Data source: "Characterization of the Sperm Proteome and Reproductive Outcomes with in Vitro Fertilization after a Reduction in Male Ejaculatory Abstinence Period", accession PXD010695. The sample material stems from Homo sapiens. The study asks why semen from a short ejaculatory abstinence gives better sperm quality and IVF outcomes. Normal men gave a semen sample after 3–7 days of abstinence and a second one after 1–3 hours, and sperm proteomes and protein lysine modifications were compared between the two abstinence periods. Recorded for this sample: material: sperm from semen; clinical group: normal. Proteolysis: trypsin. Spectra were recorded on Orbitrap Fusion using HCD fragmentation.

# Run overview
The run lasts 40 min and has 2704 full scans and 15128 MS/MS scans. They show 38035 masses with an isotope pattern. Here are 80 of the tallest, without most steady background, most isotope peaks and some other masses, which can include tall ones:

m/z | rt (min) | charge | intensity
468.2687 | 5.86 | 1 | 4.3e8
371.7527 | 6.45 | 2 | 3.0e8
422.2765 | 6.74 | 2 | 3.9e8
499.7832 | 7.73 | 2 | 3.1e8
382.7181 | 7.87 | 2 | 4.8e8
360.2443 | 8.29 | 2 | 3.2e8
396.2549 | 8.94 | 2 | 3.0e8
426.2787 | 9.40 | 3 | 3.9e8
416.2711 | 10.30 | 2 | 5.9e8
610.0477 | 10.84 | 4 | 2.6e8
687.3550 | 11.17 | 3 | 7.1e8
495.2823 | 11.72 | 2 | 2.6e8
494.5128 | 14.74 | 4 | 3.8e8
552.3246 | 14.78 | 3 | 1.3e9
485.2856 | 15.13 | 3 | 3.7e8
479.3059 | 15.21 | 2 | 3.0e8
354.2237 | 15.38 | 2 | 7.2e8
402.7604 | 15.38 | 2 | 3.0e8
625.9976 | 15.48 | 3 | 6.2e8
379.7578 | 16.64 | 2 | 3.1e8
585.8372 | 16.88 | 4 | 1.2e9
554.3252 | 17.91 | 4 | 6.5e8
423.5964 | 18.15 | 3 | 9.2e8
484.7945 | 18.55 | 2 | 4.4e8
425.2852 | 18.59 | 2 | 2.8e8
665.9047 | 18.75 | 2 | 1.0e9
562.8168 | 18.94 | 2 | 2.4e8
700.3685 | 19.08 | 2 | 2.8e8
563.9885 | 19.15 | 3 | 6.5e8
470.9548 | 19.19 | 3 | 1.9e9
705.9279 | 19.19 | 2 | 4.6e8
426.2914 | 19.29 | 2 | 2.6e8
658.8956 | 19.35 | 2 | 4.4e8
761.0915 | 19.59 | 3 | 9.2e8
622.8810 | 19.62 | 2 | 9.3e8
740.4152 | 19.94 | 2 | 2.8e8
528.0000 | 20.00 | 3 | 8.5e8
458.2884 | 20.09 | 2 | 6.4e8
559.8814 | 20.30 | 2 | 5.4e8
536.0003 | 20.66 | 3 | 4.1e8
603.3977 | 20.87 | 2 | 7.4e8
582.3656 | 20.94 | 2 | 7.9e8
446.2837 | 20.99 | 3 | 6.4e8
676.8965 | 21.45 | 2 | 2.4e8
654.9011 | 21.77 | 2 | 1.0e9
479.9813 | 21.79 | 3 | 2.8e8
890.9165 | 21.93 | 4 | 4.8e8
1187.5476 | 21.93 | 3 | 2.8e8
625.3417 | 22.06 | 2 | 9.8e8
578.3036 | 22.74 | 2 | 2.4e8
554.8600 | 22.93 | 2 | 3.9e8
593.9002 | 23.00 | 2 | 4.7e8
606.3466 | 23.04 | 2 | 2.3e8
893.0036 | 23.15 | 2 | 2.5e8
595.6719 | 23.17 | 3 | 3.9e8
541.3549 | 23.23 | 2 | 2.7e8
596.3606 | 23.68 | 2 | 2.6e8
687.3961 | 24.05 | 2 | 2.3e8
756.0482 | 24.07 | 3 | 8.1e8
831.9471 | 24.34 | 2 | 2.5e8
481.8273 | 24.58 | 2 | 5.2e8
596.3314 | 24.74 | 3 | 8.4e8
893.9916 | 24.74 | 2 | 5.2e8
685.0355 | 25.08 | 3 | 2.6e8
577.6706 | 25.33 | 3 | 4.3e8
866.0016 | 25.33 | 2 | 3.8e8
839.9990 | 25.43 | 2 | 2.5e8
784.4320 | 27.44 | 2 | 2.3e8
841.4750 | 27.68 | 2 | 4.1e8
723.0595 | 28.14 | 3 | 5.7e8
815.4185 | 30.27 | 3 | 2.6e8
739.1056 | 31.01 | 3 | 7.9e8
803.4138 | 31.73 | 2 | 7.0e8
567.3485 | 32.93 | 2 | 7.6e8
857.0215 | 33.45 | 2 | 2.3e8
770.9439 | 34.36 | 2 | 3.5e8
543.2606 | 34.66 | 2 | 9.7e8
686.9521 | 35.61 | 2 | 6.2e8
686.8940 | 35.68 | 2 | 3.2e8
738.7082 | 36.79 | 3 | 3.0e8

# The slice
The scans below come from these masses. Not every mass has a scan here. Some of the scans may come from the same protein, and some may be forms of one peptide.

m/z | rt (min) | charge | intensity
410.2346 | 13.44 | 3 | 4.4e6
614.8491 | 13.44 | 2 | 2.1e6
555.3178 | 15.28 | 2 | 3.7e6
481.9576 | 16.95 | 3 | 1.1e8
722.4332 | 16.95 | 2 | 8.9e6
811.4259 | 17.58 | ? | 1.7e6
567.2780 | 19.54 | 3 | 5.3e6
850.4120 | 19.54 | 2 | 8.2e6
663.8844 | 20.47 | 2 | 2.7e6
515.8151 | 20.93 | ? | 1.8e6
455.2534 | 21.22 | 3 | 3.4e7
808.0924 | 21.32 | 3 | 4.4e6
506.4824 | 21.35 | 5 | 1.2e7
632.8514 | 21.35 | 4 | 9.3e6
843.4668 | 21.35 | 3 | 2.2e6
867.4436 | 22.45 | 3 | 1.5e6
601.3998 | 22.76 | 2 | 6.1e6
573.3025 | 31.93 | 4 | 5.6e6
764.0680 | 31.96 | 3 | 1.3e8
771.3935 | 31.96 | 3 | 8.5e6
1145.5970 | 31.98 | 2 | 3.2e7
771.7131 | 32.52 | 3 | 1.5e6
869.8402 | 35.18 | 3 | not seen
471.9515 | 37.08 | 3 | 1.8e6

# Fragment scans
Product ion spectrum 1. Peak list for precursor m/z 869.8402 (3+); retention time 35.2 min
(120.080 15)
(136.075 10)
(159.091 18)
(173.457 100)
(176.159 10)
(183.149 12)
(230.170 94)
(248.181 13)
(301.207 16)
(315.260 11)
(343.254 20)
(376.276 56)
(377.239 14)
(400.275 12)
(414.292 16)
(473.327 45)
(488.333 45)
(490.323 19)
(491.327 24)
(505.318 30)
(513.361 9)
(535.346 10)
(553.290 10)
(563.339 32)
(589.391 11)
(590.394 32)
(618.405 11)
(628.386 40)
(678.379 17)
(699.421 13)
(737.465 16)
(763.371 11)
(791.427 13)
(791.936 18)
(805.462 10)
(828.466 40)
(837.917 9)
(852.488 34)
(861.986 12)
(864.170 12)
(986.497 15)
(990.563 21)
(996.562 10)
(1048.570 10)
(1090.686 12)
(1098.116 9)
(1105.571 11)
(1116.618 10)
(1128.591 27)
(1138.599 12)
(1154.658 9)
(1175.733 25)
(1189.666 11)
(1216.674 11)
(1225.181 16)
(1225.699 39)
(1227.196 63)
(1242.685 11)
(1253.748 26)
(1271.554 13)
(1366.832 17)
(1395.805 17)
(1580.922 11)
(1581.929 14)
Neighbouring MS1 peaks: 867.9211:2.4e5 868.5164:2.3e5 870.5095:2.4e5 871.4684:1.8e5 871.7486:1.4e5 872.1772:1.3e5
Putative peptide: [+229.1629]-AIVDAEWNILYDK[+229.1629]LEK[+229.1629]
Match confidence: confident, 99%
Source protein: T-complex protein 1 subunit eta (CCT7, Q99832)
Annotated peaks:
(120.080 15) "?"
(136.075 10) "imm. Y"
(159.091 18) "imm. W"
(173.457 100) "?"
(176.159 10) "?"
(183.149 12) "?"
(230.170 94) "tag ion"
(248.181 13) "?"
(301.207 16) "b1"
(315.260 11) "?"
(343.254 20) "?"
(376.276 56) "y1"
(377.239 14) "?"
(400.275 12) "?"
(414.292 16) "b2"
(473.327 45) "?"
(488.333 45) "y4^2"
(490.323 19) "?"
(491.327 24) "?"
(505.318 30) "y2"
(513.361 9) "b3"
(535.346 10) "?"
(553.290 10) "?"
(563.339 32) "?"
(589.391 11) "?"
(590.394 32) "?"
(618.405 11) "y3"
(628.386 40) "b4"
(678.379 17) "?"
(699.421 13) "b5"
(737.465 16) "?"
(763.371 11) "?"
(791.427 13) "?"
(791.936 18) "?"
(805.462 10) "?"
(828.466 40) "b6"
(837.917 9) "?"
(852.488 34) "?"
(861.986 12) "?"
(864.170 12) "precursor-NH3^3"
(986.497 15) "?"
(990.563 21) "y12^2"
(996.562 10) "?"
(1048.570 10) "?"
(1090.686 12) "y5"
(1098.116 9) "?"
(1105.571 11) "?"
(1116.618 10) "b15^2"
(1128.591 27) "b8"
(1138.599 12) "?"
(1154.658 9) "?"
(1175.733 25) "?"
(1189.666 11) "?"
(1216.674 11) "?"
(1225.181 16) "?"
(1225.699 39) "?"
(1227.196 63) "?"
(1242.685 11) "?"
(1253.748 26) "y6"
(1271.554 13) "?"
(1366.832 17) "y7"
(1395.805 17) "?"
(1580.922 11) "?"
(1581.929 14) "?"

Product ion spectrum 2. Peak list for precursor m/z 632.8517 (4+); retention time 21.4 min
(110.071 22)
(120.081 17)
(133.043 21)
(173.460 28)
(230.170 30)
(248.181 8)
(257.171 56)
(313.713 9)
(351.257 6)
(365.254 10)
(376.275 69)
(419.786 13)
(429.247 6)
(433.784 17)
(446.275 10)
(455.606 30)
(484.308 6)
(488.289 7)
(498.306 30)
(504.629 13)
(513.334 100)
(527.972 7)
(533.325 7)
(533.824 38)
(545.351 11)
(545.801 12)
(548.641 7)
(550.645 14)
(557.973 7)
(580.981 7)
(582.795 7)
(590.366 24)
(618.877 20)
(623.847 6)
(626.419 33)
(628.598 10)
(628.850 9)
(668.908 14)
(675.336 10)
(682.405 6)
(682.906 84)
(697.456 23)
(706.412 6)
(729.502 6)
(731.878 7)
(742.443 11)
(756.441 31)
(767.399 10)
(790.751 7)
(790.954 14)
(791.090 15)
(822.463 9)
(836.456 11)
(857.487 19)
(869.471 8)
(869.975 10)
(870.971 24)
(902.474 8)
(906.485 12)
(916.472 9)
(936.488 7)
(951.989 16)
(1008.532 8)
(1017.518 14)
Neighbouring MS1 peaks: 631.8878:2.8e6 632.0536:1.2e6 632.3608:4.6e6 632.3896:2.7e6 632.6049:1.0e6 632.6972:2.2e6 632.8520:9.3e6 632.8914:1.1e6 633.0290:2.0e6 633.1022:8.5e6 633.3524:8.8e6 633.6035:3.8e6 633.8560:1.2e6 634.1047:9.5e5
Putative peptide: [+229.1629]-K[+229.1629]AAHEALGQFC[+57.0215]C[+57.0215]ALHK[+229.1629]
Match confidence: confident, 99%
Source protein: Importin-4 (IPO4, Q8TEX9)
Annotated peaks:
(110.071 22) "imm. H"
(120.081 17) "imm. F"
(133.043 21) "imm. C(cam)"
(173.460 28) "?"
(230.170 30) "tag ion"
(248.181 8) "?"
(257.171 56) "y2^2"
(313.713 9) "y3^2"
(351.257 6) "?"
(365.254 10) "b3^2"
(376.275 69) "y1"
(419.786 13) "?"
(429.247 6) "y5^2"
(433.784 17) "b4^2"
(446.275 10) "?"
(455.606 30) "b9^3"
(484.308 6) "?"
(488.289 7) "?"
(498.306 30) "b5^2"
(504.629 13) "b10^3"
(513.334 100) "y2"
(527.972 7) "?"
(533.325 7) "?"
(533.824 38) "b6^2"
(545.351 11) "?"
(545.801 12) "?"
(548.641 7) "?"
(550.645 14) "?"
(557.973 7) "b11^3"
(580.981 7) "?"
(582.795 7) "y7^2"
(590.366 24) "b7^2"
(618.877 20) "b8^2"
(623.847 6) "?"
(626.419 33) "y3"
(628.598 10) "precursor-NH3^4"
(628.850 9) "precursor-NH3^4 13C"
(668.908 14) "?"
(675.336 10) "y9^2"
(682.405 6) "?"
(682.906 84) "b9^2"
(697.456 23) "y4"
(706.412 6) "?"
(729.502 6) "b3"
(731.878 7) "y10^2"
(742.443 11) "?"
(756.441 31) "b10^2"
(767.399 10) "y11^2"
(790.751 7) "?"
(790.954 14) "?"
(791.090 15) "?"
(822.463 9) "?"
(836.456 11) "b11^2"
(857.487 19) "y5"
(869.471 8) "?"
(869.975 10) "?"
(870.971 24) "?"
(902.474 8) "?"
(906.485 12) "?"
(916.472 9) "b12^2"
(936.488 7) "?"
(951.989 16) "b13^2"
(1008.532 8) "b14^2"
(1017.518 14) "y6"

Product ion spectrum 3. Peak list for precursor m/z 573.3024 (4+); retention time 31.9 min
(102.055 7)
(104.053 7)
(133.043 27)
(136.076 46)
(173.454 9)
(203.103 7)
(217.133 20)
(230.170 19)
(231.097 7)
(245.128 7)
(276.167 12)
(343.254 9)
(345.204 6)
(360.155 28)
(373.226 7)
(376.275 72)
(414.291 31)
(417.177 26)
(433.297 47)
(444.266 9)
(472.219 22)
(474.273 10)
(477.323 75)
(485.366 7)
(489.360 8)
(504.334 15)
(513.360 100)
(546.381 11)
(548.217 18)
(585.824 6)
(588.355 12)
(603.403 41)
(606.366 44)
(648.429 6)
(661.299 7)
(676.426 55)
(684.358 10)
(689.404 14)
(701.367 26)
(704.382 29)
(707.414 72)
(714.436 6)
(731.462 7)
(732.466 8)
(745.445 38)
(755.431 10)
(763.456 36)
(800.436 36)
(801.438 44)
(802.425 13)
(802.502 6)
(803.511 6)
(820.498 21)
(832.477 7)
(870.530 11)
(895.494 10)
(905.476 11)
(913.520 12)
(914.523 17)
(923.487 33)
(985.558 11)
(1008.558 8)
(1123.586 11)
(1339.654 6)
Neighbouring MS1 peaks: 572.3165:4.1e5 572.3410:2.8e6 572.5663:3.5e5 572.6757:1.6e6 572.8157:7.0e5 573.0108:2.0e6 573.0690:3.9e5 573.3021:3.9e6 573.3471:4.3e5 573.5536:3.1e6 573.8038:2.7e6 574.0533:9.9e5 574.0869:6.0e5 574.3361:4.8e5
Putative peptide: [+229.1629]-IAVYSC[+57.0215]PFDGMITETK[+229.1629]
Match confidence: confident, 99%
Source protein: T-complex protein 1 subunit theta (CCT8, P50990)
Annotated peaks:
(102.055 7) "imm. E"
(104.053 7) "imm. M"
(133.043 27) "imm. C(cam)"
(136.076 46) "imm. Y"
(173.454 9) "?"
(203.103 7) "internal TE-CO"
(217.133 20) "internal PF-CO"
(230.170 19) "tag ion"
(231.097 7) "internal TE"
(245.128 7) "internal PF"
(276.167 12) "?"
(343.254 9) "b1"
(345.204 6) "y4-H2O^2"
(360.155 28) "internal PFD"
(373.226 7) "?"
(376.275 72) "y1"
(414.291 31) "b2"
(417.177 26) "internal PFDG"
(433.297 47) "?"
(444.266 9) "?"
(472.219 22) "?"
(474.273 10) "?"
(477.323 75) "y2"
(485.366 7) "a3"
(489.360 8) "?"
(504.334 15) "?"
(513.360 100) "b3"
(546.381 11) "?"
(548.217 18) "internal PFDGM"
(585.824 6) "?"
(588.355 12) "y3-H2O"
(603.403 41) "?"
(606.366 44) "y3"
(648.429 6) "a4"
(661.299 7) "internal PFDGMI"
(676.426 55) "b4"
(684.358 10) "y10^2"
(689.404 14) "y4-H2O"
(701.367 26) "?"
(704.382 29) "?"
(707.414 72) "y4"
(714.436 6) "?"
(731.462 7) "?"
(732.466 8) "?"
(745.445 38) "b5-H2O"
(755.431 10) "?"
(763.456 36) "b5"
(800.436 36) "?"
(801.438 44) "?"
(802.425 13) "?"
(802.502 6) "?"
(803.511 6) "?"
(820.498 21) "y5"
(832.477 7) "?"
(870.530 11) "?"
(895.494 10) "a6"
(905.476 11) "b6-H2O"
(913.520 12) "?"
(914.523 17) "?"
(923.487 33) "b6"
(985.558 11) "?"
(1008.558 8) "y7"
(1123.586 11) "y8"
(1339.654 6) "b10"
Looks chimeric with: [+229.1629]-NIEDVIAQGIGK[+229.1629]/3 at m/z 572.34, with y2 433.297, y3 546.381, y4 603.403, b4 701.367, y5 731.462, b5 800.436, y6 802.502, b6 913.520

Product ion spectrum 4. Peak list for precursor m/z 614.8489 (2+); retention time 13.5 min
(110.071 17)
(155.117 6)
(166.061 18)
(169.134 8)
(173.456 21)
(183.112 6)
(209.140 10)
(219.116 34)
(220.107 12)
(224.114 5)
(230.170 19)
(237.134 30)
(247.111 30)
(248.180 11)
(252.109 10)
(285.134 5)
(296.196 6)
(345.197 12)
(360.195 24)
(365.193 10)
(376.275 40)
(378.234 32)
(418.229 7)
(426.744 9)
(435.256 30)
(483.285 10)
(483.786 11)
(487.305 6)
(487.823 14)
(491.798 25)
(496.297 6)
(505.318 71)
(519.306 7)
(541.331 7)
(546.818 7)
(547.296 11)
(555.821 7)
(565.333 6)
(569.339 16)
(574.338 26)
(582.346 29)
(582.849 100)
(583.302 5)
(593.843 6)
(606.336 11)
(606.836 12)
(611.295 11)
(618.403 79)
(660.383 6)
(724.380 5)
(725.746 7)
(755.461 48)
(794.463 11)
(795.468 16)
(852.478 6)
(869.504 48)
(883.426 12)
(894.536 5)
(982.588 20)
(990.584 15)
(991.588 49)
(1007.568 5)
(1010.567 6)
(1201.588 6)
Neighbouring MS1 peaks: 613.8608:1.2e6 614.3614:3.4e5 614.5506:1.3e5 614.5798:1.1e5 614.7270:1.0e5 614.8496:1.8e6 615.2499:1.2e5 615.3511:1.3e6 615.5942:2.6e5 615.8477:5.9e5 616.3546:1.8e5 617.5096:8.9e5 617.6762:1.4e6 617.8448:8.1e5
Putative peptide: M[+15.9949]VINHLEK[+229.1629]
Match confidence: confident, 99%
Source protein: T-complex protein 1 subunit theta (CCT8, P50990)
Annotated peaks:
(110.071 17) "imm. H"
(155.117 6) "?"
(166.061 18) "?"
(169.134 8) "?"
(173.456 21) "?"
(183.112 6) "b2-CH4SO"
(209.140 10) "?"
(219.116 34) "a2"
(220.107 12) "?"
(224.114 5) "internal NH-CO"
(230.170 19) "tag ion"
(237.134 30) "?"
(247.111 30) "b2"
(248.180 11) "?"
(252.109 10) "internal NH"
(285.134 5) "?"
(296.196 6) "b3-CH4SO"
(345.197 12) "?"
(360.195 24) "b3"
(365.193 10) "internal INH"
(376.275 40) "y1"
(378.234 32) "y4^2"
(418.229 7) "?"
(426.744 9) "y5-NH3^2"
(435.256 30) "y5^2"
(483.285 10) "y6-NH3^2"
(483.786 11) "y6-NH3^2 13C"
(487.305 6) "y2-H2O"
(487.823 14) "?"
(491.798 25) "y6^2"
(496.297 6) "?"
(505.318 71) "y2"
(519.306 7) "?"
(541.331 7) "y7^2"
(546.818 7) "?"
(547.296 11) "b5-CH4SO"
(555.821 7) "?"
(565.333 6) "?"
(569.339 16) "?"
(574.338 26) "?"
(582.346 29) "?"
(582.849 100) "precursor-CH4SO^2"
(583.302 5) "a5"
(593.843 6) "?"
(606.336 11) "precursor-NH3^2"
(606.836 12) "precursor-NH3^2 13C"
(611.295 11) "b5"
(618.403 79) "y3"
(660.383 6) "b6-CH4SO"
(724.380 5) "b6"
(725.746 7) "?"
(755.461 48) "y4"
(794.463 11) "?"
(795.468 16) "?"
(852.478 6) "y5-NH3"
(869.504 48) "y5"
(883.426 12) "?"
(894.536 5) "?"
(982.588 20) "y6"
(990.584 15) "?"
(991.588 49) "?"
(1007.568 5) "?"
(1010.567 6) "?"
(1201.588 6) "?"

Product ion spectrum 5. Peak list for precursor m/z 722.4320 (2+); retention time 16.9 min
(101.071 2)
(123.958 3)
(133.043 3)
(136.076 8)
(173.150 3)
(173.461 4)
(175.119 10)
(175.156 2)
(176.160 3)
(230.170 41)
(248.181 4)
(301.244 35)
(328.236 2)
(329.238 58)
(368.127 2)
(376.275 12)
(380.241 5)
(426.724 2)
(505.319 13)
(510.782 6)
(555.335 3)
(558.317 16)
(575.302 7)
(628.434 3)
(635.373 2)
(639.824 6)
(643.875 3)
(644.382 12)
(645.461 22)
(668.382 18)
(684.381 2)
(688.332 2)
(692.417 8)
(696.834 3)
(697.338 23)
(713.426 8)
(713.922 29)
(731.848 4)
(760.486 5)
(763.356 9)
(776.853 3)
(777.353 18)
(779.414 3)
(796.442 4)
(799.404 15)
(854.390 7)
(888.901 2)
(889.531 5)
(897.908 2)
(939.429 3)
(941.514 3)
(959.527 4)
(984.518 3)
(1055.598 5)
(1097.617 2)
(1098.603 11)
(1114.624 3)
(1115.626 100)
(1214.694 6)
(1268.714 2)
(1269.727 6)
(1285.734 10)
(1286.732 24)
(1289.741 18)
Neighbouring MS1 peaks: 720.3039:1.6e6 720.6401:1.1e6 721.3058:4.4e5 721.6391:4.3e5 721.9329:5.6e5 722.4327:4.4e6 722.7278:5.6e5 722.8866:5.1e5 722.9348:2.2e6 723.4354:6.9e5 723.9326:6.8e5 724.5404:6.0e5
Putative peptide: [+229.1629]-VPEEDLK[+229.1629]R
Match confidence: confident, 99%
Source protein: T-complex protein 1 subunit eta (CCT7, Q99832)
Annotated peaks:
(101.071 2) "?"
(123.958 3) "?"
(133.043 3) "?"
(136.076 8) "?"
(173.150 3) "?"
(173.461 4) "?"
(175.119 10) "y1"
(175.156 2) "?"
(176.160 3) "?"
(230.170 41) "tag ion"
(248.181 4) "?"
(301.244 35) "a1"
(328.236 2) "?"
(329.238 58) "b1"
(368.127 2) "?"
(376.275 12) "?"
(380.241 5) "?"
(426.724 2) "?"
(505.319 13) "?"
(510.782 6) "?"
(555.335 3) "b3"
(558.317 16) "y7^2"
(575.302 7) "?"
(628.434 3) "y3-NH3"
(635.373 2) "b7^2"
(639.824 6) "?"
(643.875 3) "?"
(644.382 12) "?"
(645.461 22) "y3"
(668.382 18) "?"
(684.381 2) "b4"
(688.332 2) "?"
(692.417 8) "?"
(696.834 3) "?"
(697.338 23) "?"
(713.426 8) "precursor-H2O^2"
(713.922 29) "precursor-NH3^2"
(731.848 4) "?"
(760.486 5) "y4"
(763.356 9) "?"
(776.853 3) "?"
(777.353 18) "?"
(779.414 3) "?"
(796.442 4) "?"
(799.404 15) "b5"
(854.390 7) "?"
(888.901 2) "?"
(889.531 5) "y5"
(897.908 2) "?"
(939.429 3) "?"
(941.514 3) "internal PEEDLK[+229.1629]"
(959.527 4) "?"
(984.518 3) "?"
(1055.598 5) "?"
(1097.617 2) "y7-H2O"
(1098.603 11) "y7-NH3"
(1114.624 3) "?"
(1115.626 100) "y7"
(1214.694 6) "?"
(1268.714 2) "?"
(1269.727 6) "?"
(1285.734 10) "?"
(1286.732 24) "?"
(1289.741 18) "?"

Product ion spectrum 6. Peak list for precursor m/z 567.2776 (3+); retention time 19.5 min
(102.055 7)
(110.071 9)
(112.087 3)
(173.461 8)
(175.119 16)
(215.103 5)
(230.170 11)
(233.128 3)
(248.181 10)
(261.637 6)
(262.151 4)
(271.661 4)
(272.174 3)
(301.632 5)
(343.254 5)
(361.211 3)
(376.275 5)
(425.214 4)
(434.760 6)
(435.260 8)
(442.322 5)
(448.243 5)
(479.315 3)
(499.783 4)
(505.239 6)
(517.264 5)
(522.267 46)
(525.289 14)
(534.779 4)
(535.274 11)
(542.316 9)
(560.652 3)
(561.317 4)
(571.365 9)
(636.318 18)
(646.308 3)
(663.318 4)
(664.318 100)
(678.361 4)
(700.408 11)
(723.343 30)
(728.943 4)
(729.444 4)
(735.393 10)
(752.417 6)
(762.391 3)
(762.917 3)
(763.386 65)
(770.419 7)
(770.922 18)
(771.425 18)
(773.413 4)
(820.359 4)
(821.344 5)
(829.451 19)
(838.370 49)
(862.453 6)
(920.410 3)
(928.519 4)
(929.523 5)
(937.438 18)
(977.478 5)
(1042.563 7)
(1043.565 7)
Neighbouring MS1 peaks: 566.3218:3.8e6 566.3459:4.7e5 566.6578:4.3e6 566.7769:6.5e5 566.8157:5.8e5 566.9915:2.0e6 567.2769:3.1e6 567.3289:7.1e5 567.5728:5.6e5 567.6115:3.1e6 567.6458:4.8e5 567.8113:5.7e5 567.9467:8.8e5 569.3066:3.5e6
Putative peptide: [+229.1629]-MSSEVVDSNPYSR
Match confidence: confident, 99%
Source protein: Ubiquitin-like modifier-activating enzyme 5 (UBA5, Q9GZZ9)
Annotated peaks:
(102.055 7) "imm. E"
(110.071 9) "?"
(112.087 3) "imm. R-NH3"
(173.461 8) "?"
(175.119 16) "y1"
(215.103 5) "internal VD"
(230.170 11) "tag ion"
(233.128 3) "?"
(248.181 10) "?"
(261.637 6) "y4^2"
(262.151 4) "y2"
(271.661 4) "?"
(272.174 3) "?"
(301.632 5) "?"
(343.254 5) "?"
(361.211 3) "b1"
(376.275 5) "?"
(425.214 4) "y3"
(434.760 6) "?"
(435.260 8) "?"
(442.322 5) "?"
(448.243 5) "b2"
(479.315 3) "?"
(499.783 4) "?"
(505.239 6) "y4-NH3"
(517.264 5) "b3-H2O"
(522.267 46) "y4"
(525.289 14) "?"
(534.779 4) "?"
(535.274 11) "b3"
(542.316 9) "?"
(560.652 3) "?"
(561.317 4) "?"
(571.365 9) "?"
(636.318 18) "?"
(646.308 3) "b4-H2O"
(663.318 4) "?"
(664.318 100) "b4"
(678.361 4) "?"
(700.408 11) "?"
(723.343 30) "y6"
(728.943 4) "?"
(729.444 4) "?"
(735.393 10) "a5"
(752.417 6) "?"
(762.391 3) "?"
(762.917 3) "?"
(763.386 65) "b5"
(770.419 7) "?"
(770.922 18) "?"
(771.425 18) "?"
(773.413 4) "?"
(820.359 4) "y7-H2O"
(821.344 5) "y7-NH3"
(829.451 19) "?"
(838.370 49) "y7"
(862.453 6) "b6"
(920.410 3) "y8-NH3"
(928.519 4) "?"
(929.523 5) "?"
(937.438 18) "y8"
(977.478 5) "b7"
(1042.563 7) "?"
(1043.565 7) "?"
Looks chimeric with: [+229.1629]-LVEEEVNIPNRR/3 at m/z 566.32, with b2 442.322, y4 542.316, b3 571.365, b4 700.408, b5 829.451, b6 928.519, b7 1042.563

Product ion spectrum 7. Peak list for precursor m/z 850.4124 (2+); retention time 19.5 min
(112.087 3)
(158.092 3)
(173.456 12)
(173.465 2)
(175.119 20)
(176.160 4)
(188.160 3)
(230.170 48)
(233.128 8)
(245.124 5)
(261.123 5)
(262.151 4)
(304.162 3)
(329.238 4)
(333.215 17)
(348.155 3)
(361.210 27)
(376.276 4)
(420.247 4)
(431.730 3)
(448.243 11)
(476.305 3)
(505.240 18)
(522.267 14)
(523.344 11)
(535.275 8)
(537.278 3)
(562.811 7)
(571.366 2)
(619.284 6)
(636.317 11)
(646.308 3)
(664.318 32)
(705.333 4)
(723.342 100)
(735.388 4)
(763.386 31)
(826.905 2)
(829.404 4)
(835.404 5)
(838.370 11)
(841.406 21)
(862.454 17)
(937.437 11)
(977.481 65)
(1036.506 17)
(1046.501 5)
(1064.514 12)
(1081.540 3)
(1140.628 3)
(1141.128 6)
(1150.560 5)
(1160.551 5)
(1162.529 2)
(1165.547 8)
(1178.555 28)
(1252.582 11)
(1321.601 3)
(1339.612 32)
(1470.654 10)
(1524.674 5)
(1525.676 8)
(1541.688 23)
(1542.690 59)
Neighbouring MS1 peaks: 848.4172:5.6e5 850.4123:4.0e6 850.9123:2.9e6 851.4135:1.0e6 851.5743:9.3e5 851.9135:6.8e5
The same neutral mass as scan 6, at another charge and at about the same time. Recurring here: that scan's b6, b7, y1, y2, y4, y6, y7 and y8.
Putative peptide: [+229.1629]-MSSEVVDSNPYSR
Match confidence: confident, 99%
Source protein: Ubiquitin-like modifier-activating enzyme 5 (UBA5, Q9GZZ9)
Annotated peaks:
(112.087 3) "imm. R-NH3"
(158.092 3) "y1-NH3"
(173.456 12) "?"
(173.465 2) "?"
(175.119 20) "y1"
(176.160 4) "?"
(188.160 3) "?"
(230.170 48) "tag ion"
(233.128 8) "internal PY-CO"
(245.124 5) "y2-NH3"
(261.123 5) "internal PY"
(262.151 4) "y2"
(304.162 3) "?"
(329.238 4) "?"
(333.215 17) "a1"
(348.155 3) "internal PYS"
(361.210 27) "b1"
(376.276 4) "?"
(420.247 4) "a2"
(431.730 3) "?"
(448.243 11) "b2"
(476.305 3) "?"
(505.240 18) "y4-NH3"
(522.267 14) "y4"
(523.344 11) "?"
(535.275 8) "b3"
(537.278 3) "?"
(562.811 7) "?"
(571.366 2) "?"
(619.284 6) "y5-NH3"
(636.317 11) "?"
(646.308 3) "b4-H2O"
(664.318 32) "b4"
(705.333 4) "y6-H2O"
(723.342 100) "y6"
(735.388 4) "a5"
(763.386 31) "b5"
(826.905 2) "?"
(829.404 4) "?"
(835.404 5) "?"
(838.370 11) "y7"
(841.406 21) "precursor-H2O^2"
(862.454 17) "b6"
(937.437 11) "y8"
(977.481 65) "b7"
(1036.506 17) "y9"
(1046.501 5) "b8-H2O"
(1064.514 12) "b8"
(1081.540 3) "?"
(1140.628 3) "?"
(1141.128 6) "?"
(1150.560 5) "a9"
(1160.551 5) "b9-H2O"
(1162.529 2) "?"
(1165.547 8) "y10"
(1178.555 28) "b9"
(1252.582 11) "y11"
(1321.601 3) "y12-H2O"
(1339.612 32) "y12"
(1470.654 10) "?"
(1524.674 5) "?"
(1525.676 8) "?"
(1541.688 23) "?"
(1542.690 59) "?"

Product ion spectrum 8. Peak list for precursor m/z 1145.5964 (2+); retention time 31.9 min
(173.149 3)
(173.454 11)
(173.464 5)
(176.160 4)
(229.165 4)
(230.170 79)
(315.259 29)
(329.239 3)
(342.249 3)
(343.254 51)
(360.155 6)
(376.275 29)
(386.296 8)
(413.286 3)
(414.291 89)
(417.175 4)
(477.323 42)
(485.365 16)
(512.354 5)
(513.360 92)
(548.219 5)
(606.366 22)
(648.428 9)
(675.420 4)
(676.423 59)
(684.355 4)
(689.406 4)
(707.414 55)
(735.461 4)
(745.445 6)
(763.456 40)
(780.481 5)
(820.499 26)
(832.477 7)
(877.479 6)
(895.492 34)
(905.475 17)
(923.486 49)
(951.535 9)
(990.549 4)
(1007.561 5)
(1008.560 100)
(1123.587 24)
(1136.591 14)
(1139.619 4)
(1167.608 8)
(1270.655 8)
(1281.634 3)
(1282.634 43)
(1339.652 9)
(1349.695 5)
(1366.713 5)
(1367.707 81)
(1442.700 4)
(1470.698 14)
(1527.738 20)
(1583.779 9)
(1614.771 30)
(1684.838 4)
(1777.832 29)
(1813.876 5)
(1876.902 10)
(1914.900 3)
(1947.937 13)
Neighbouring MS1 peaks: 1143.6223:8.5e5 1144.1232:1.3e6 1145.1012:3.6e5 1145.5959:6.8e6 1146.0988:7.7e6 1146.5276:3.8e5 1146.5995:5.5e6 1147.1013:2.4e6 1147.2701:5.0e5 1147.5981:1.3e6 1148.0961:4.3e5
Same neutral mass as scan 3, in a different charge state and at about the same time. Recurring here: that scan's y1, y2, y3, y4, y5, y7, y8 and y10^2.
Putative peptide: [+229.1629]-IAVYSC[+57.0215]PFDGMITETK[+229.1629]
Match confidence: confident, 99%
Source protein: T-complex protein 1 subunit theta (CCT8, P50990)
Annotated peaks:
(173.149 3) "?"
(173.454 11) "?"
(173.464 5) "?"
(176.160 4) "?"
(229.165 4) "?"
(230.170 79) "tag ion"
(315.259 29) "a1"
(329.239 3) "?"
(342.249 3) "?"
(343.254 51) "b1"
(360.155 6) "internal PFD"
(376.275 29) "y1"
(386.296 8) "a2"
(413.286 3) "?"
(414.291 89) "b2"
(417.175 4) "internal PFDG"
(477.323 42) "y2"
(485.365 16) "a3"
(512.354 5) "?"
(513.360 92) "b3"
(548.219 5) "internal PFDGM"
(606.366 22) "y3"
(648.428 9) "a4"
(675.420 4) "?"
(676.423 59) "b4"
(684.355 4) "y10^2"
(689.406 4) "y4-H2O"
(707.414 55) "y4"
(735.461 4) "a5"
(745.445 6) "b5-H2O"
(763.456 40) "b5"
(780.481 5) "?"
(820.499 26) "y5"
(832.477 7) "?"
(877.479 6) "?"
(895.492 34) "a6"
(905.475 17) "b6-H2O"
(923.486 49) "b6"
(951.535 9) "y6"
(990.549 4) "y7-H2O"
(1007.561 5) "?"
(1008.560 100) "y7"
(1123.587 24) "y8"
(1136.591 14) "precursor-H2O^2"
(1139.619 4) "a8"
(1167.608 8) "b8"
(1270.655 8) "y9"
(1281.634 3) "?"
(1282.634 43) "b9"
(1339.652 9) "b10"
(1349.695 5) "y10-H2O"
(1366.713 5) "?"
(1367.707 81) "y10"
(1442.700 4) "a11"
(1470.698 14) "b11"
(1527.738 20) "y11"
(1583.779 9) "b12"
(1614.771 30) "y12"
(1684.838 4) "b13"
(1777.832 29) "y13"
(1813.876 5) "b14"
(1876.902 10) "y14"
(1914.900 3) "?"
(1947.937 13) "y15"

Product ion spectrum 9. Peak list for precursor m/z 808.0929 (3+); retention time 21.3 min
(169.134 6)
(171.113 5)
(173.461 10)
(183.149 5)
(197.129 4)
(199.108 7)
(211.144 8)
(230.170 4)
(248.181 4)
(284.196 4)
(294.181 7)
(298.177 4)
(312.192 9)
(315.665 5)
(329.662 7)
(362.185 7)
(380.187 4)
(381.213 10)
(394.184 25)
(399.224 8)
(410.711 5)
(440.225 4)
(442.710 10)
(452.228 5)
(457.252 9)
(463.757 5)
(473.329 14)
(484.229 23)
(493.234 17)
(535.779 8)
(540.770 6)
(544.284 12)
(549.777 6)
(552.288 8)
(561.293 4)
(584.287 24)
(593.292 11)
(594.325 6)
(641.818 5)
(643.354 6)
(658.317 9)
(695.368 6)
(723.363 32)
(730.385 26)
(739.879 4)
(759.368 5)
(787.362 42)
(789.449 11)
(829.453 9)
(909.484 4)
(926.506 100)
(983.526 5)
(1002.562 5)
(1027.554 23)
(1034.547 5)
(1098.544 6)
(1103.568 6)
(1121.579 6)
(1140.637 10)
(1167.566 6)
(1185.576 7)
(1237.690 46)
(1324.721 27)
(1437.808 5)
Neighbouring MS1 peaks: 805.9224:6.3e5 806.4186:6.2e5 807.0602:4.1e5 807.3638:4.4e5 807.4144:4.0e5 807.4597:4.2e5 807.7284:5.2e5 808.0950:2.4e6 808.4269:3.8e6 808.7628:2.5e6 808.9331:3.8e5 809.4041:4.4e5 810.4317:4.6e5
Putative peptide: [+229.1629]-M[+15.9949]GSHEPTISPLTPVSVSPANR
Match confidence: confident, 99%
Source protein: Aquaporin-7 (AQP7, O14520)
Annotated peaks:
(169.134 6) "internal PV-CO"
(171.113 5) "internal PT-CO"
(173.461 10) "?"
(183.149 5) "internal PL-CO"
(197.129 4) "internal PV"
(199.108 7) "internal PT"
(211.144 8) "internal PL"
(230.170 4) "tag ion"
(248.181 4) "?"
(284.196 4) "?"
(294.181 7) "internal PTI-H2O"
(298.177 4) "internal ISP"
(312.192 9) "internal PTI"
(315.665 5) "?"
(329.662 7) "b4^2"
(362.185 7) "?"
(380.187 4) "?"
(381.213 10) "?"
(394.184 25) "b5^2"
(399.224 8) "internal PTIS"
(410.711 5) "?"
(440.225 4) "y4-NH3"
(442.710 10) "b6^2"
(452.228 5) "?"
(457.252 9) "y4"
(463.757 5) "y9^2"
(473.329 14) "?"
(484.229 23) "b7-H2O^2"
(493.234 17) "b7^2"
(535.779 8) "?"
(540.770 6) "b8-H2O^2"
(544.284 12) "y5"
(549.777 6) "b8^2"
(552.288 8) "?"
(561.293 4) "?"
(584.287 24) "b9-H2O^2"
(593.292 11) "b9^2"
(594.325 6) "?"
(641.818 5) "b10^2"
(643.354 6) "y6"
(658.317 9) "b4"
(695.368 6) "?"
(723.363 32) "b5-CH4SO"
(730.385 26) "y7"
(739.879 4) "b12-H2O^2"
(759.368 5) "a5"
(787.362 42) "b5"
(789.449 11) "?"
(829.453 9) "y8"
(909.484 4) "y9-NH3"
(926.506 100) "y9"
(983.526 5) "?"
(1002.562 5) "?"
(1027.554 23) "y10"
(1034.547 5) "b8-CH4SO"
(1098.544 6) "b8"
(1103.568 6) "?"
(1121.579 6) "b9-CH4SO"
(1140.637 10) "y11"
(1167.566 6) "b9-H2O"
(1185.576 7) "b9"
(1237.690 46) "y12"
(1324.721 27) "y13"
(1437.808 5) "y14"

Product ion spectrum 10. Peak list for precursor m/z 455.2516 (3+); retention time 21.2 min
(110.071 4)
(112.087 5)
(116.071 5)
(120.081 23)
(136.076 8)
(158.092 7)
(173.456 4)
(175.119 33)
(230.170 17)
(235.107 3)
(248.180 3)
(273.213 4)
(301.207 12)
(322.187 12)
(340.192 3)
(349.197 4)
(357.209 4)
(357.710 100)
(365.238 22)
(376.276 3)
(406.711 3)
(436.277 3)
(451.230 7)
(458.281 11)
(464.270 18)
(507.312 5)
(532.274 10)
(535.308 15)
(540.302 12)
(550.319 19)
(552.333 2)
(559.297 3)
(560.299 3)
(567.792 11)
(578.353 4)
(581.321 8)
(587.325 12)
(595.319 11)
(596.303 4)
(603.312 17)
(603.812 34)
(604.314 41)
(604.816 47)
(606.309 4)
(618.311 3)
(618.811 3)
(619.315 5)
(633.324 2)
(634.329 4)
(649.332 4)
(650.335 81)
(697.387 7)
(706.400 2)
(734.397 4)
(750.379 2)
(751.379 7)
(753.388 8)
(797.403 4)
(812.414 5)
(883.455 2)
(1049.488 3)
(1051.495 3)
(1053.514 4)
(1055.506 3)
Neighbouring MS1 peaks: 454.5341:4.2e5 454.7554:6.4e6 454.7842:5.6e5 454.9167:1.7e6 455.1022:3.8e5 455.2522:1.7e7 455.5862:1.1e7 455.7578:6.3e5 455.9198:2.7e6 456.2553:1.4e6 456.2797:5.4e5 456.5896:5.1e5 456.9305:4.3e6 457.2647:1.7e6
Putative peptide: none found

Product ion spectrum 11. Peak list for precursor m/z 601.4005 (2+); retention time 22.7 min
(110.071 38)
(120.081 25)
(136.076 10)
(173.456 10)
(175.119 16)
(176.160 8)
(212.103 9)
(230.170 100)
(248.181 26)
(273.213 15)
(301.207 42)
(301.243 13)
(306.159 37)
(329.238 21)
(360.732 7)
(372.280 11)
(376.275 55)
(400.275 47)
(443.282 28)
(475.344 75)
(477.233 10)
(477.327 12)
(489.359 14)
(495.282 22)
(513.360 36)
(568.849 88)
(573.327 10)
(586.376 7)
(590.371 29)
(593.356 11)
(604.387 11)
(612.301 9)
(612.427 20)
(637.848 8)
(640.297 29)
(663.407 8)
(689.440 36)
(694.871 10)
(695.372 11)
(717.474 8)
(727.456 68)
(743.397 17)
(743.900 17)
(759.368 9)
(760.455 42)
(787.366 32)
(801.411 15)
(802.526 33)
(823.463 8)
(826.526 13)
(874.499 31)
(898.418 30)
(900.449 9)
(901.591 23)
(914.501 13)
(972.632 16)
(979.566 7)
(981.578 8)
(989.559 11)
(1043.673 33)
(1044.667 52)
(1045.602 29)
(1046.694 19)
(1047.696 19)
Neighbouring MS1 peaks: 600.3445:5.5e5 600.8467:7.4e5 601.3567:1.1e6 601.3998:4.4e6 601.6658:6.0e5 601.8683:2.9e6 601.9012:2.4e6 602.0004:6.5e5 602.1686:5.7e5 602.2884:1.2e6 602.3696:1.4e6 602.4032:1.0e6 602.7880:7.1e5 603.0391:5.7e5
Putative peptide: [+229.1629]-AVIVDVK[+229.1629]
Match confidence: confident, 99%
Source protein: Zinc finger ZZ-type and EF-hand domain-containing protein 1 (ZZEF1, O43149)
Annotated peaks:
(110.071 38) "?"
(120.081 25) "?"
(136.076 10) "?"
(173.456 10) "?"
(175.119 16) "?"
(176.160 8) "?"
(212.103 9) "?"
(230.170 100) "tag ion"
(248.181 26) "?"
(273.213 15) "a1"
(301.207 42) "b1"
(301.243 13) "?"
(306.159 37) "?"
(329.238 21) "?"
(360.732 7) "?"
(372.280 11) "a2"
(376.275 55) "y1"
(400.275 47) "b2"
(443.282 28) "?"
(475.344 75) "y2"
(477.233 10) "?"
(477.327 12) "?"
(489.359 14) "?"
(495.282 22) "?"
(513.360 36) "b3"
(568.849 88) "?"
(573.327 10) "?"
(586.376 7) "?"
(590.371 29) "y3"
(593.356 11) "?"
(604.387 11) "?"
(612.301 9) "?"
(612.427 20) "b4"
(637.848 8) "?"
(640.297 29) "?"
(663.407 8) "?"
(689.440 36) "y4"
(694.871 10) "?"
(695.372 11) "?"
(717.474 8) "?"
(727.456 68) "b5"
(743.397 17) "?"
(743.900 17) "?"
(759.368 9) "?"
(760.455 42) "?"
(787.366 32) "?"
(801.411 15) "?"
(802.526 33) "y5"
(823.463 8) "?"
(826.526 13) "b6"
(874.499 31) "?"
(898.418 30) "?"
(900.449 9) "?"
(901.591 23) "y6"
(914.501 13) "?"
(972.632 16) "?"
(979.566 7) "?"
(981.578 8) "?"
(989.559 11) "?"
(1043.673 33) "?"
(1044.667 52) "?"
(1045.602 29) "?"
(1046.694 19) "?"
(1047.696 19) "?"

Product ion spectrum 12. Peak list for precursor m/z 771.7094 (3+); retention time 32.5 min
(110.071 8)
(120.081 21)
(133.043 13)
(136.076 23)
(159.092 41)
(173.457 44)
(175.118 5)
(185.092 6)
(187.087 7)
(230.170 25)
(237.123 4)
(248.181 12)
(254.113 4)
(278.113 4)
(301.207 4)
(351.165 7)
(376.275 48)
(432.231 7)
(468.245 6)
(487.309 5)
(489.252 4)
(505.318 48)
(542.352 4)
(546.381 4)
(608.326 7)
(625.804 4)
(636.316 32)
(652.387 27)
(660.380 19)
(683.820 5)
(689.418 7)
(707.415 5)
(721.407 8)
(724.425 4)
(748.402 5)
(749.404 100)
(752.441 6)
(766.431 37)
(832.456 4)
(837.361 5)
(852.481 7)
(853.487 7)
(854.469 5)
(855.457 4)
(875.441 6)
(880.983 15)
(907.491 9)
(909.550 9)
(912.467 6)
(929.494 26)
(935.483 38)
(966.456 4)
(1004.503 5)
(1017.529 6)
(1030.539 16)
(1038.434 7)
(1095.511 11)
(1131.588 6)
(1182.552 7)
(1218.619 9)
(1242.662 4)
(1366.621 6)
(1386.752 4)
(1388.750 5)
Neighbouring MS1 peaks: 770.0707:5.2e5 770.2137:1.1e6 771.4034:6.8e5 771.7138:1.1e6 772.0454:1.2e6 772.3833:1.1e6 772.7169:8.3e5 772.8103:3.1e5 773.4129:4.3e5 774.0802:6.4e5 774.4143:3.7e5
Putative peptide: [+229.1629]-SDGFLWC[+57.0215]STTYNFEK[+229.1629]
Match confidence: fairly confident, 90%
Source protein: 72 kDa type IV collagenase (MMP2, P08253)
Annotated peaks:
(110.071 8) "?"
(120.081 21) "imm. F"
(133.043 13) "imm. C(cam)"
(136.076 23) "imm. Y"
(159.092 41) "imm. W"
(173.457 44) "?"
(175.118 5) "?"
(185.092 6) "?"
(187.087 7) "?"
(230.170 25) "tag ion"
(237.123 4) "?"
(248.181 12) "?"
(254.113 4) "?"
(278.113 4) "internal YN"
(301.207 4) "?"
(351.165 7) "?"
(376.275 48) "y1"
(432.231 7) "b2"
(468.245 6) "?"
(487.309 5) "y2-H2O"
(489.252 4) "b3"
(505.318 48) "y2"
(542.352 4) "?"
(546.381 4) "?"
(608.326 7) "a4"
(625.804 4) "?"
(636.316 32) "b4"
(652.387 27) "y3"
(660.380 19) "?"
(683.820 5) "?"
(689.418 7) "?"
(707.415 5) "?"
(721.407 8) "a5"
(724.425 4) "?"
(748.402 5) "?"
(749.404 100) "b5"
(752.441 6) "?"
(766.431 37) "y4"
(832.456 4) "?"
(837.361 5) "?"
(852.481 7) "?"
(853.487 7) "?"
(854.469 5) "?"
(855.457 4) "?"
(875.441 6) "?"
(880.983 15) "?"
(907.491 9) "a6"
(909.550 9) "?"
(912.467 6) "y5-NH3"
(929.494 26) "y5"
(935.483 38) "b6"
(966.456 4) "?"
(1004.503 5) "?"
(1017.529 6) "?"
(1030.539 16) "y6"
(1038.434 7) "?"
(1095.511 11) "b7"
(1131.588 6) "y7"
(1182.552 7) "b8"
(1218.619 9) "y8"
(1242.662 4) "?"
(1366.621 6) "b10-H2O"
(1386.752 4) "?"
(1388.750 5) "?"

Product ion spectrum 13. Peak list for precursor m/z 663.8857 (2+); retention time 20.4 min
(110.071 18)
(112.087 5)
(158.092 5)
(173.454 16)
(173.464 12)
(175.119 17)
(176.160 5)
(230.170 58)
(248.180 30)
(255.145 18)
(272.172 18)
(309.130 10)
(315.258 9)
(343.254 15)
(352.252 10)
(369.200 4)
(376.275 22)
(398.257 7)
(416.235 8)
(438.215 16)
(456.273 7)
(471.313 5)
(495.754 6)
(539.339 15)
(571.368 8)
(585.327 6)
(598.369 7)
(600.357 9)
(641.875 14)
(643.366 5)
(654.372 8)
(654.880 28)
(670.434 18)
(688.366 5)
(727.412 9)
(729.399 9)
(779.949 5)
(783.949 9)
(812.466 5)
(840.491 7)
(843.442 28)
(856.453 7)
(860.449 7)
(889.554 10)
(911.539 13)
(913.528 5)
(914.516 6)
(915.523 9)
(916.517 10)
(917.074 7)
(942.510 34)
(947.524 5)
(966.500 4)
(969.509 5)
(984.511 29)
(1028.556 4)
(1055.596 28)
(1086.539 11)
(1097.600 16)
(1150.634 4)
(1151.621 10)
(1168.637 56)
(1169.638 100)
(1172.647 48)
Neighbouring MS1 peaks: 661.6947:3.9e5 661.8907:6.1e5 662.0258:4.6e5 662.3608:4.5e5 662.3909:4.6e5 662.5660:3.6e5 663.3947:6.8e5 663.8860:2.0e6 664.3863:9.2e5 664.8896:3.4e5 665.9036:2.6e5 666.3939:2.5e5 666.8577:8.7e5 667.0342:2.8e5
Putative peptide: [+229.1629]-IQEENVIPR
Match confidence: confident, 99%
Source protein: Leucine-rich PPR motif-containing protein, mitochondrial (LRPPRC, P42704)
Annotated peaks:
(110.071 18) "?"
(112.087 5) "imm. R-NH3"
(158.092 5) "y1-NH3"
(173.454 16) "?"
(173.464 12) "?"
(175.119 17) "y1"
(176.160 5) "?"
(230.170 58) "tag ion"
(248.180 30) "?"
(255.145 18) "y2-NH3"
(272.172 18) "y2"
(309.130 10) "?"
(315.258 9) "a1"
(343.254 15) "b1"
(352.252 10) "?"
(369.200 4) "?"
(376.275 22) "?"
(398.257 7) "?"
(416.235 8) "?"
(438.215 16) "?"
(456.273 7) "?"
(471.313 5) "b2"
(495.754 6) "?"
(539.339 15) "?"
(571.368 8) "?"
(585.327 6) "?"
(598.369 7) "y5"
(600.357 9) "b3"
(641.875 14) "?"
(643.366 5) "?"
(654.372 8) "?"
(654.880 28) "precursor-H2O^2"
(670.434 18) "?"
(688.366 5) "?"
(727.412 9) "y6"
(729.399 9) "b4"
(779.949 5) "?"
(783.949 9) "?"
(812.466 5) "?"
(840.491 7) "?"
(843.442 28) "b5"
(856.453 7) "y7"
(860.449 7) "?"
(889.554 10) "?"
(911.539 13) "?"
(913.528 5) "?"
(914.516 6) "a6"
(915.523 9) "?"
(916.517 10) "?"
(917.074 7) "?"
(942.510 34) "b6"
(947.524 5) "?"
(966.500 4) "y8-H2O"
(969.509 5) "?"
(984.511 29) "y8"
(1028.556 4) "?"
(1055.596 28) "b7"
(1086.539 11) "?"
(1097.600 16) "?"
(1150.634 4) "?"
(1151.621 10) "?"
(1168.637 56) "?"
(1169.638 100) "?"
(1172.647 48) "?"

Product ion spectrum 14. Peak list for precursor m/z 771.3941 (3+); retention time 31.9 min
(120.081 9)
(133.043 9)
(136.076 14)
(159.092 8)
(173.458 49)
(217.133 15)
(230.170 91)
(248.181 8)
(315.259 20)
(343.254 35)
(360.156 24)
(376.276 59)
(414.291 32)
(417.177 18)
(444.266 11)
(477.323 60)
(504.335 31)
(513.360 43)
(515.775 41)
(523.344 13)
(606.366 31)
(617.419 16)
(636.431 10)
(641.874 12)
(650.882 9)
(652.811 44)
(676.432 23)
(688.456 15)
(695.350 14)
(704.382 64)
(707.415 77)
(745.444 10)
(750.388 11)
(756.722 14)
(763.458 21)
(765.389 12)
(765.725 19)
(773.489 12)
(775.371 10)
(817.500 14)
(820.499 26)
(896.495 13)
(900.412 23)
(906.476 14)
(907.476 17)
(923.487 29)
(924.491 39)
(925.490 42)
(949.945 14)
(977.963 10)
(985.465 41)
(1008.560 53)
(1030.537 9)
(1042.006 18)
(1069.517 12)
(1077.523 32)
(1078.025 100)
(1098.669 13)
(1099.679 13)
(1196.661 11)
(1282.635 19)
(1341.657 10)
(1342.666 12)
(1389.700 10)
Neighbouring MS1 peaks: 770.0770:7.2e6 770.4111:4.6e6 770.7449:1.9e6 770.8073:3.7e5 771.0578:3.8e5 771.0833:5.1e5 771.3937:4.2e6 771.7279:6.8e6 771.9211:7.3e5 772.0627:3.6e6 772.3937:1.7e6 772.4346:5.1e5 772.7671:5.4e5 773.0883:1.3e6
Putative peptide: no reliable match

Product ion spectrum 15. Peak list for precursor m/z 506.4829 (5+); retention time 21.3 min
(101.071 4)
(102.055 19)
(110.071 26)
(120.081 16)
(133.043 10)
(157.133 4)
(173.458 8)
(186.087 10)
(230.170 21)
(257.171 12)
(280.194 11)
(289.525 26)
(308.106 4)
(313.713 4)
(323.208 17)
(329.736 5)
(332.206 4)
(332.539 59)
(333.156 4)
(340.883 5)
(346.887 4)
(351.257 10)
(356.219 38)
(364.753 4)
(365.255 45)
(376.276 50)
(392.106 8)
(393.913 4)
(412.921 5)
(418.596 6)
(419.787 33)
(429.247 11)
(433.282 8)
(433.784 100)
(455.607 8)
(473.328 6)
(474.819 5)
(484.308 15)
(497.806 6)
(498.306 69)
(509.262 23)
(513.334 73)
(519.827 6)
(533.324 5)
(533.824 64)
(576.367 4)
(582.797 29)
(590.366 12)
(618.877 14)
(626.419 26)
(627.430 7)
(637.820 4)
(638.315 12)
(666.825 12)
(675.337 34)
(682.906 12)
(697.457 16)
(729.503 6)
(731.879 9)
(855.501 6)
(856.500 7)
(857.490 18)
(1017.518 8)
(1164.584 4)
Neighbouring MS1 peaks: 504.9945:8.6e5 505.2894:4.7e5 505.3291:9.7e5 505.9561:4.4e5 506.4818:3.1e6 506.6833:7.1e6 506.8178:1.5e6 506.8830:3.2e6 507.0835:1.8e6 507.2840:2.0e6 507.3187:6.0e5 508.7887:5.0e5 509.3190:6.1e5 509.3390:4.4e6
The same neutral mass as scan 2, at another charge and at about the same time. The peaks in common include scan 2's y3^2, y4, y5, y5^2, y6, y7^2, y9^2 and y10^2.
Putative peptide: [+229.1629]-K[+229.1629]AAHEALGQFC[+57.0215]C[+57.0215]ALHK[+229.1629]
Match confidence: confident, 99%
Source protein: Importin-4 (IPO4, Q8TEX9)
Annotated peaks:
(101.071 4) "imm. Q"
(102.055 19) "imm. E"
(110.071 26) "imm. H"
(120.081 16) "imm. F"
(133.043 10) "imm. C(cam)"
(157.133 4) "?"
(173.458 8) "?"
(186.087 10) "internal GQ"
(230.170 21) "tag ion"
(257.171 12) "y2^2"
(280.194 11) "?"
(289.525 26) "b4^3"
(308.106 4) "internal FC[+57.0215]"
(313.713 4) "y3^2"
(323.208 17) "?"
(329.736 5) "b2^2"
(332.206 4) "?"
(332.539 59) "b5^3"
(333.156 4) "internal GQF"
(340.883 5) "?"
(346.887 4) "?"
(351.257 10) "?"
(356.219 38) "b6^3"
(364.753 4) "?"
(365.255 45) "b3^2"
(376.276 50) "y1"
(392.106 8) "internal C[+57.0215]C[+57.0215]A"
(393.913 4) "b7^3"
(412.921 5) "b8^3"
(418.596 6) "?"
(419.787 33) "?"
(429.247 11) "y5^2"
(433.282 8) "?"
(433.784 100) "b4^2"
(455.607 8) "b9^3"
(473.328 6) "?"
(474.819 5) "?"
(484.308 15) "?"
(497.806 6) "?"
(498.306 69) "b5^2"
(509.262 23) "y6^2"
(513.334 73) "y2"
(519.827 6) "?"
(533.324 5) "?"
(533.824 64) "b6^2"
(576.367 4) "?"
(582.797 29) "y7^2"
(590.366 12) "b7^2"
(618.877 14) "b8^2"
(626.419 26) "y3"
(627.430 7) "?"
(637.820 4) "?"
(638.315 12) "y8-NH3^2"
(666.825 12) "y9-NH3^2"
(675.337 34) "y9^2"
(682.906 12) "b9^2"
(697.457 16) "y4"
(729.503 6) "b3"
(731.879 9) "y10^2"
(855.501 6) "?"
(856.500 7) "?"
(857.490 18) "y5"
(1017.518 8) "y6"
(1164.584 4) "y7"

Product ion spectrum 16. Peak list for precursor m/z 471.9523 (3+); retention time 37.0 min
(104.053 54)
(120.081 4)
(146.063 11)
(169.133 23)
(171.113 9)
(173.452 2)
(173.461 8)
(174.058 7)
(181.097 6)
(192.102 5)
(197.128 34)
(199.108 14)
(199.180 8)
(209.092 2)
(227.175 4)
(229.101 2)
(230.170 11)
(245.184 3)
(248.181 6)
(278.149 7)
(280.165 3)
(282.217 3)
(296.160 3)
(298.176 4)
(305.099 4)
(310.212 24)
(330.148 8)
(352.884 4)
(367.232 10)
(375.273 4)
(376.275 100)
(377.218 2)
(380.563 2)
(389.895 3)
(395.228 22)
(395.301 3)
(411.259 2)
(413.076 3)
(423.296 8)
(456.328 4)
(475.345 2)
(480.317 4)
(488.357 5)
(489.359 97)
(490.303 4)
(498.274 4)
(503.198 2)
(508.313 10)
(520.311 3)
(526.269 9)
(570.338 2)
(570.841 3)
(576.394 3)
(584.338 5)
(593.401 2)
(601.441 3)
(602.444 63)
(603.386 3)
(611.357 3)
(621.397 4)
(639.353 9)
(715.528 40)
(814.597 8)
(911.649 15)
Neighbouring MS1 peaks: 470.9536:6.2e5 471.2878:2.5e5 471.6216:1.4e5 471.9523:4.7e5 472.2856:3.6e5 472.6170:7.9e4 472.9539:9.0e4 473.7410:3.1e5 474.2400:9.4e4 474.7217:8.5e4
Putative peptide: [+42.0106]-MMPTPVILLK[+229.1629]
Match confidence: confident, 99%
Source protein: T-complex protein 1 subunit eta (CCT7, Q99832)
Annotated peaks:
(104.053 54) "imm. M"
(120.081 4) "?"
(146.063 11) "a1"
(169.133 23) "internal PV-CO"
(171.113 9) "internal PT-CO"
(173.452 2) "?"
(173.461 8) "?"
(174.058 7) "b1"
(181.097 6) "internal PT-H2O"
(192.102 5) "?"
(197.128 34) "internal PV"
(199.108 14) "internal PT"
(199.180 8) "internal IL-CO"
(209.092 2) "?"
(227.175 4) "internal IL"
(229.101 2) "internal MP"
(230.170 11) "tag ion"
(245.184 3) "y2^2"
(248.181 6) "?"
(278.149 7) "internal PTP-H2O"
(280.165 3) "internal TPV-H2O"
(282.217 3) "?"
(296.160 3) "internal PTP"
(298.176 4) "internal TPV"
(305.099 4) "b2"
(310.212 24) "internal PVI"
(330.148 8) "internal MPT"
(352.884 4) "?"
(367.232 10) "?"
(375.273 4) "?"
(376.275 100) "y1"
(377.218 2) "?"
(380.563 2) "?"
(389.895 3) "?"
(395.228 22) "internal PTPV"
(395.301 3) "?"
(411.259 2) "internal TPVI"
(413.076 3) "?"
(423.296 8) "internal PVIL"
(456.328 4) "y6^2"
(475.345 2) "?"
(480.317 4) "?"
(488.357 5) "?"
(489.359 97) "y2"
(490.303 4) "?"
(498.274 4) "?"
(503.198 2) "b4"
(508.313 10) "internal PTPVI"
(520.311 3) "?"
(526.269 9) "?"
(570.338 2) "?"
(570.841 3) "?"
(576.394 3) "?"
(584.338 5) "?"
(593.401 2) "?"
(601.441 3) "?"
(602.444 63) "y3"
(603.386 3) "?"
(611.357 3) "?"
(621.397 4) "internal PTPVIL"
(639.353 9) "?"
(715.528 40) "y4"
(814.597 8) "y5"
(911.649 15) "y6"

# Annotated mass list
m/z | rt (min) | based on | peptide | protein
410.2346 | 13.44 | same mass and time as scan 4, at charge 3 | M[+15.9949]VINHLEK[+229.1629] | CCT8
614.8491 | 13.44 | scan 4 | M[+15.9949]VINHLEK[+229.1629] | CCT8
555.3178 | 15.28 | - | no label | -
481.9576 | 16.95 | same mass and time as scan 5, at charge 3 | [+229.1629]-VPEEDLK[+229.1629]R | CCT7
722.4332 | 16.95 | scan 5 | [+229.1629]-VPEEDLK[+229.1629]R | CCT7
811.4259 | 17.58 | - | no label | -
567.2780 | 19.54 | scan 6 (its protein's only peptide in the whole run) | [+229.1629]-MSSEVVDSNPYSR | UBA5 (rests on one peptide)
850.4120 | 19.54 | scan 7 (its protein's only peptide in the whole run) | [+229.1629]-MSSEVVDSNPYSR | UBA5 (rests on one peptide)
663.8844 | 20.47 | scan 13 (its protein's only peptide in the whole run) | [+229.1629]-IQEENVIPR | LRPPRC (rests on one peptide)
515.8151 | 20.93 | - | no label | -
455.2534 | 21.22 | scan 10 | no label | -
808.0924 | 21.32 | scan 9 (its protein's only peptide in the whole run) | [+229.1629]-M[+15.9949]GSHEPTISPLTPVSVSPANR | AQP7 (rests on one peptide)
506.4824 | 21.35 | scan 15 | [+229.1629]-K[+229.1629]AAHEALGQFC[+57.0215]C[+57.0215]ALHK[+229.1629] | IPO4
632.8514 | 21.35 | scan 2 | [+229.1629]-K[+229.1629]AAHEALGQFC[+57.0215]C[+57.0215]ALHK[+229.1629] | IPO4
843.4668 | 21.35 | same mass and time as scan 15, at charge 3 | [+229.1629]-K[+229.1629]AAHEALGQFC[+57.0215]C[+57.0215]ALHK[+229.1629] | IPO4
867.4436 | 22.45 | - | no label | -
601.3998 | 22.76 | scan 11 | [+229.1629]-AVIVDVK[+229.1629] | ZZEF1
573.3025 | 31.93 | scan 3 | [+229.1629]-IAVYSC[+57.0215]PFDGMITETK[+229.1629] | CCT8
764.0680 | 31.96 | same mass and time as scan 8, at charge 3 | [+229.1629]-IAVYSC[+57.0215]PFDGMITETK[+229.1629] | CCT8
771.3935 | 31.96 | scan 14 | no label | -
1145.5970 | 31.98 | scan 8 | [+229.1629]-IAVYSC[+57.0215]PFDGMITETK[+229.1629] | CCT8
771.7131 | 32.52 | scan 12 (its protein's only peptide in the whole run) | [+229.1629]-SDGFLWC[+57.0215]STTYNFEK[+229.1629] | MMP2 (rests on one peptide)
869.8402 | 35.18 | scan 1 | [+229.1629]-AIVDAEWNILYDK[+229.1629]LEK[+229.1629] | CCT7
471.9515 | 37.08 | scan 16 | [+42.0106]-MMPTPVILLK[+229.1629] | CCT7

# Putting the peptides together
- Scans 1, 5 and 16: 3 peptides of T-complex protein 1 subunit eta (CCT7, Q99832). These scans cover residues 1-10, 265-280 and 314-321 of its 543 residues.
- Scans 3, 4 and 8: 2 peptides of T-complex protein 1 subunit theta (CCT8, P50990). These scans cover residues 55-62 and 239-254 of its 548 residues.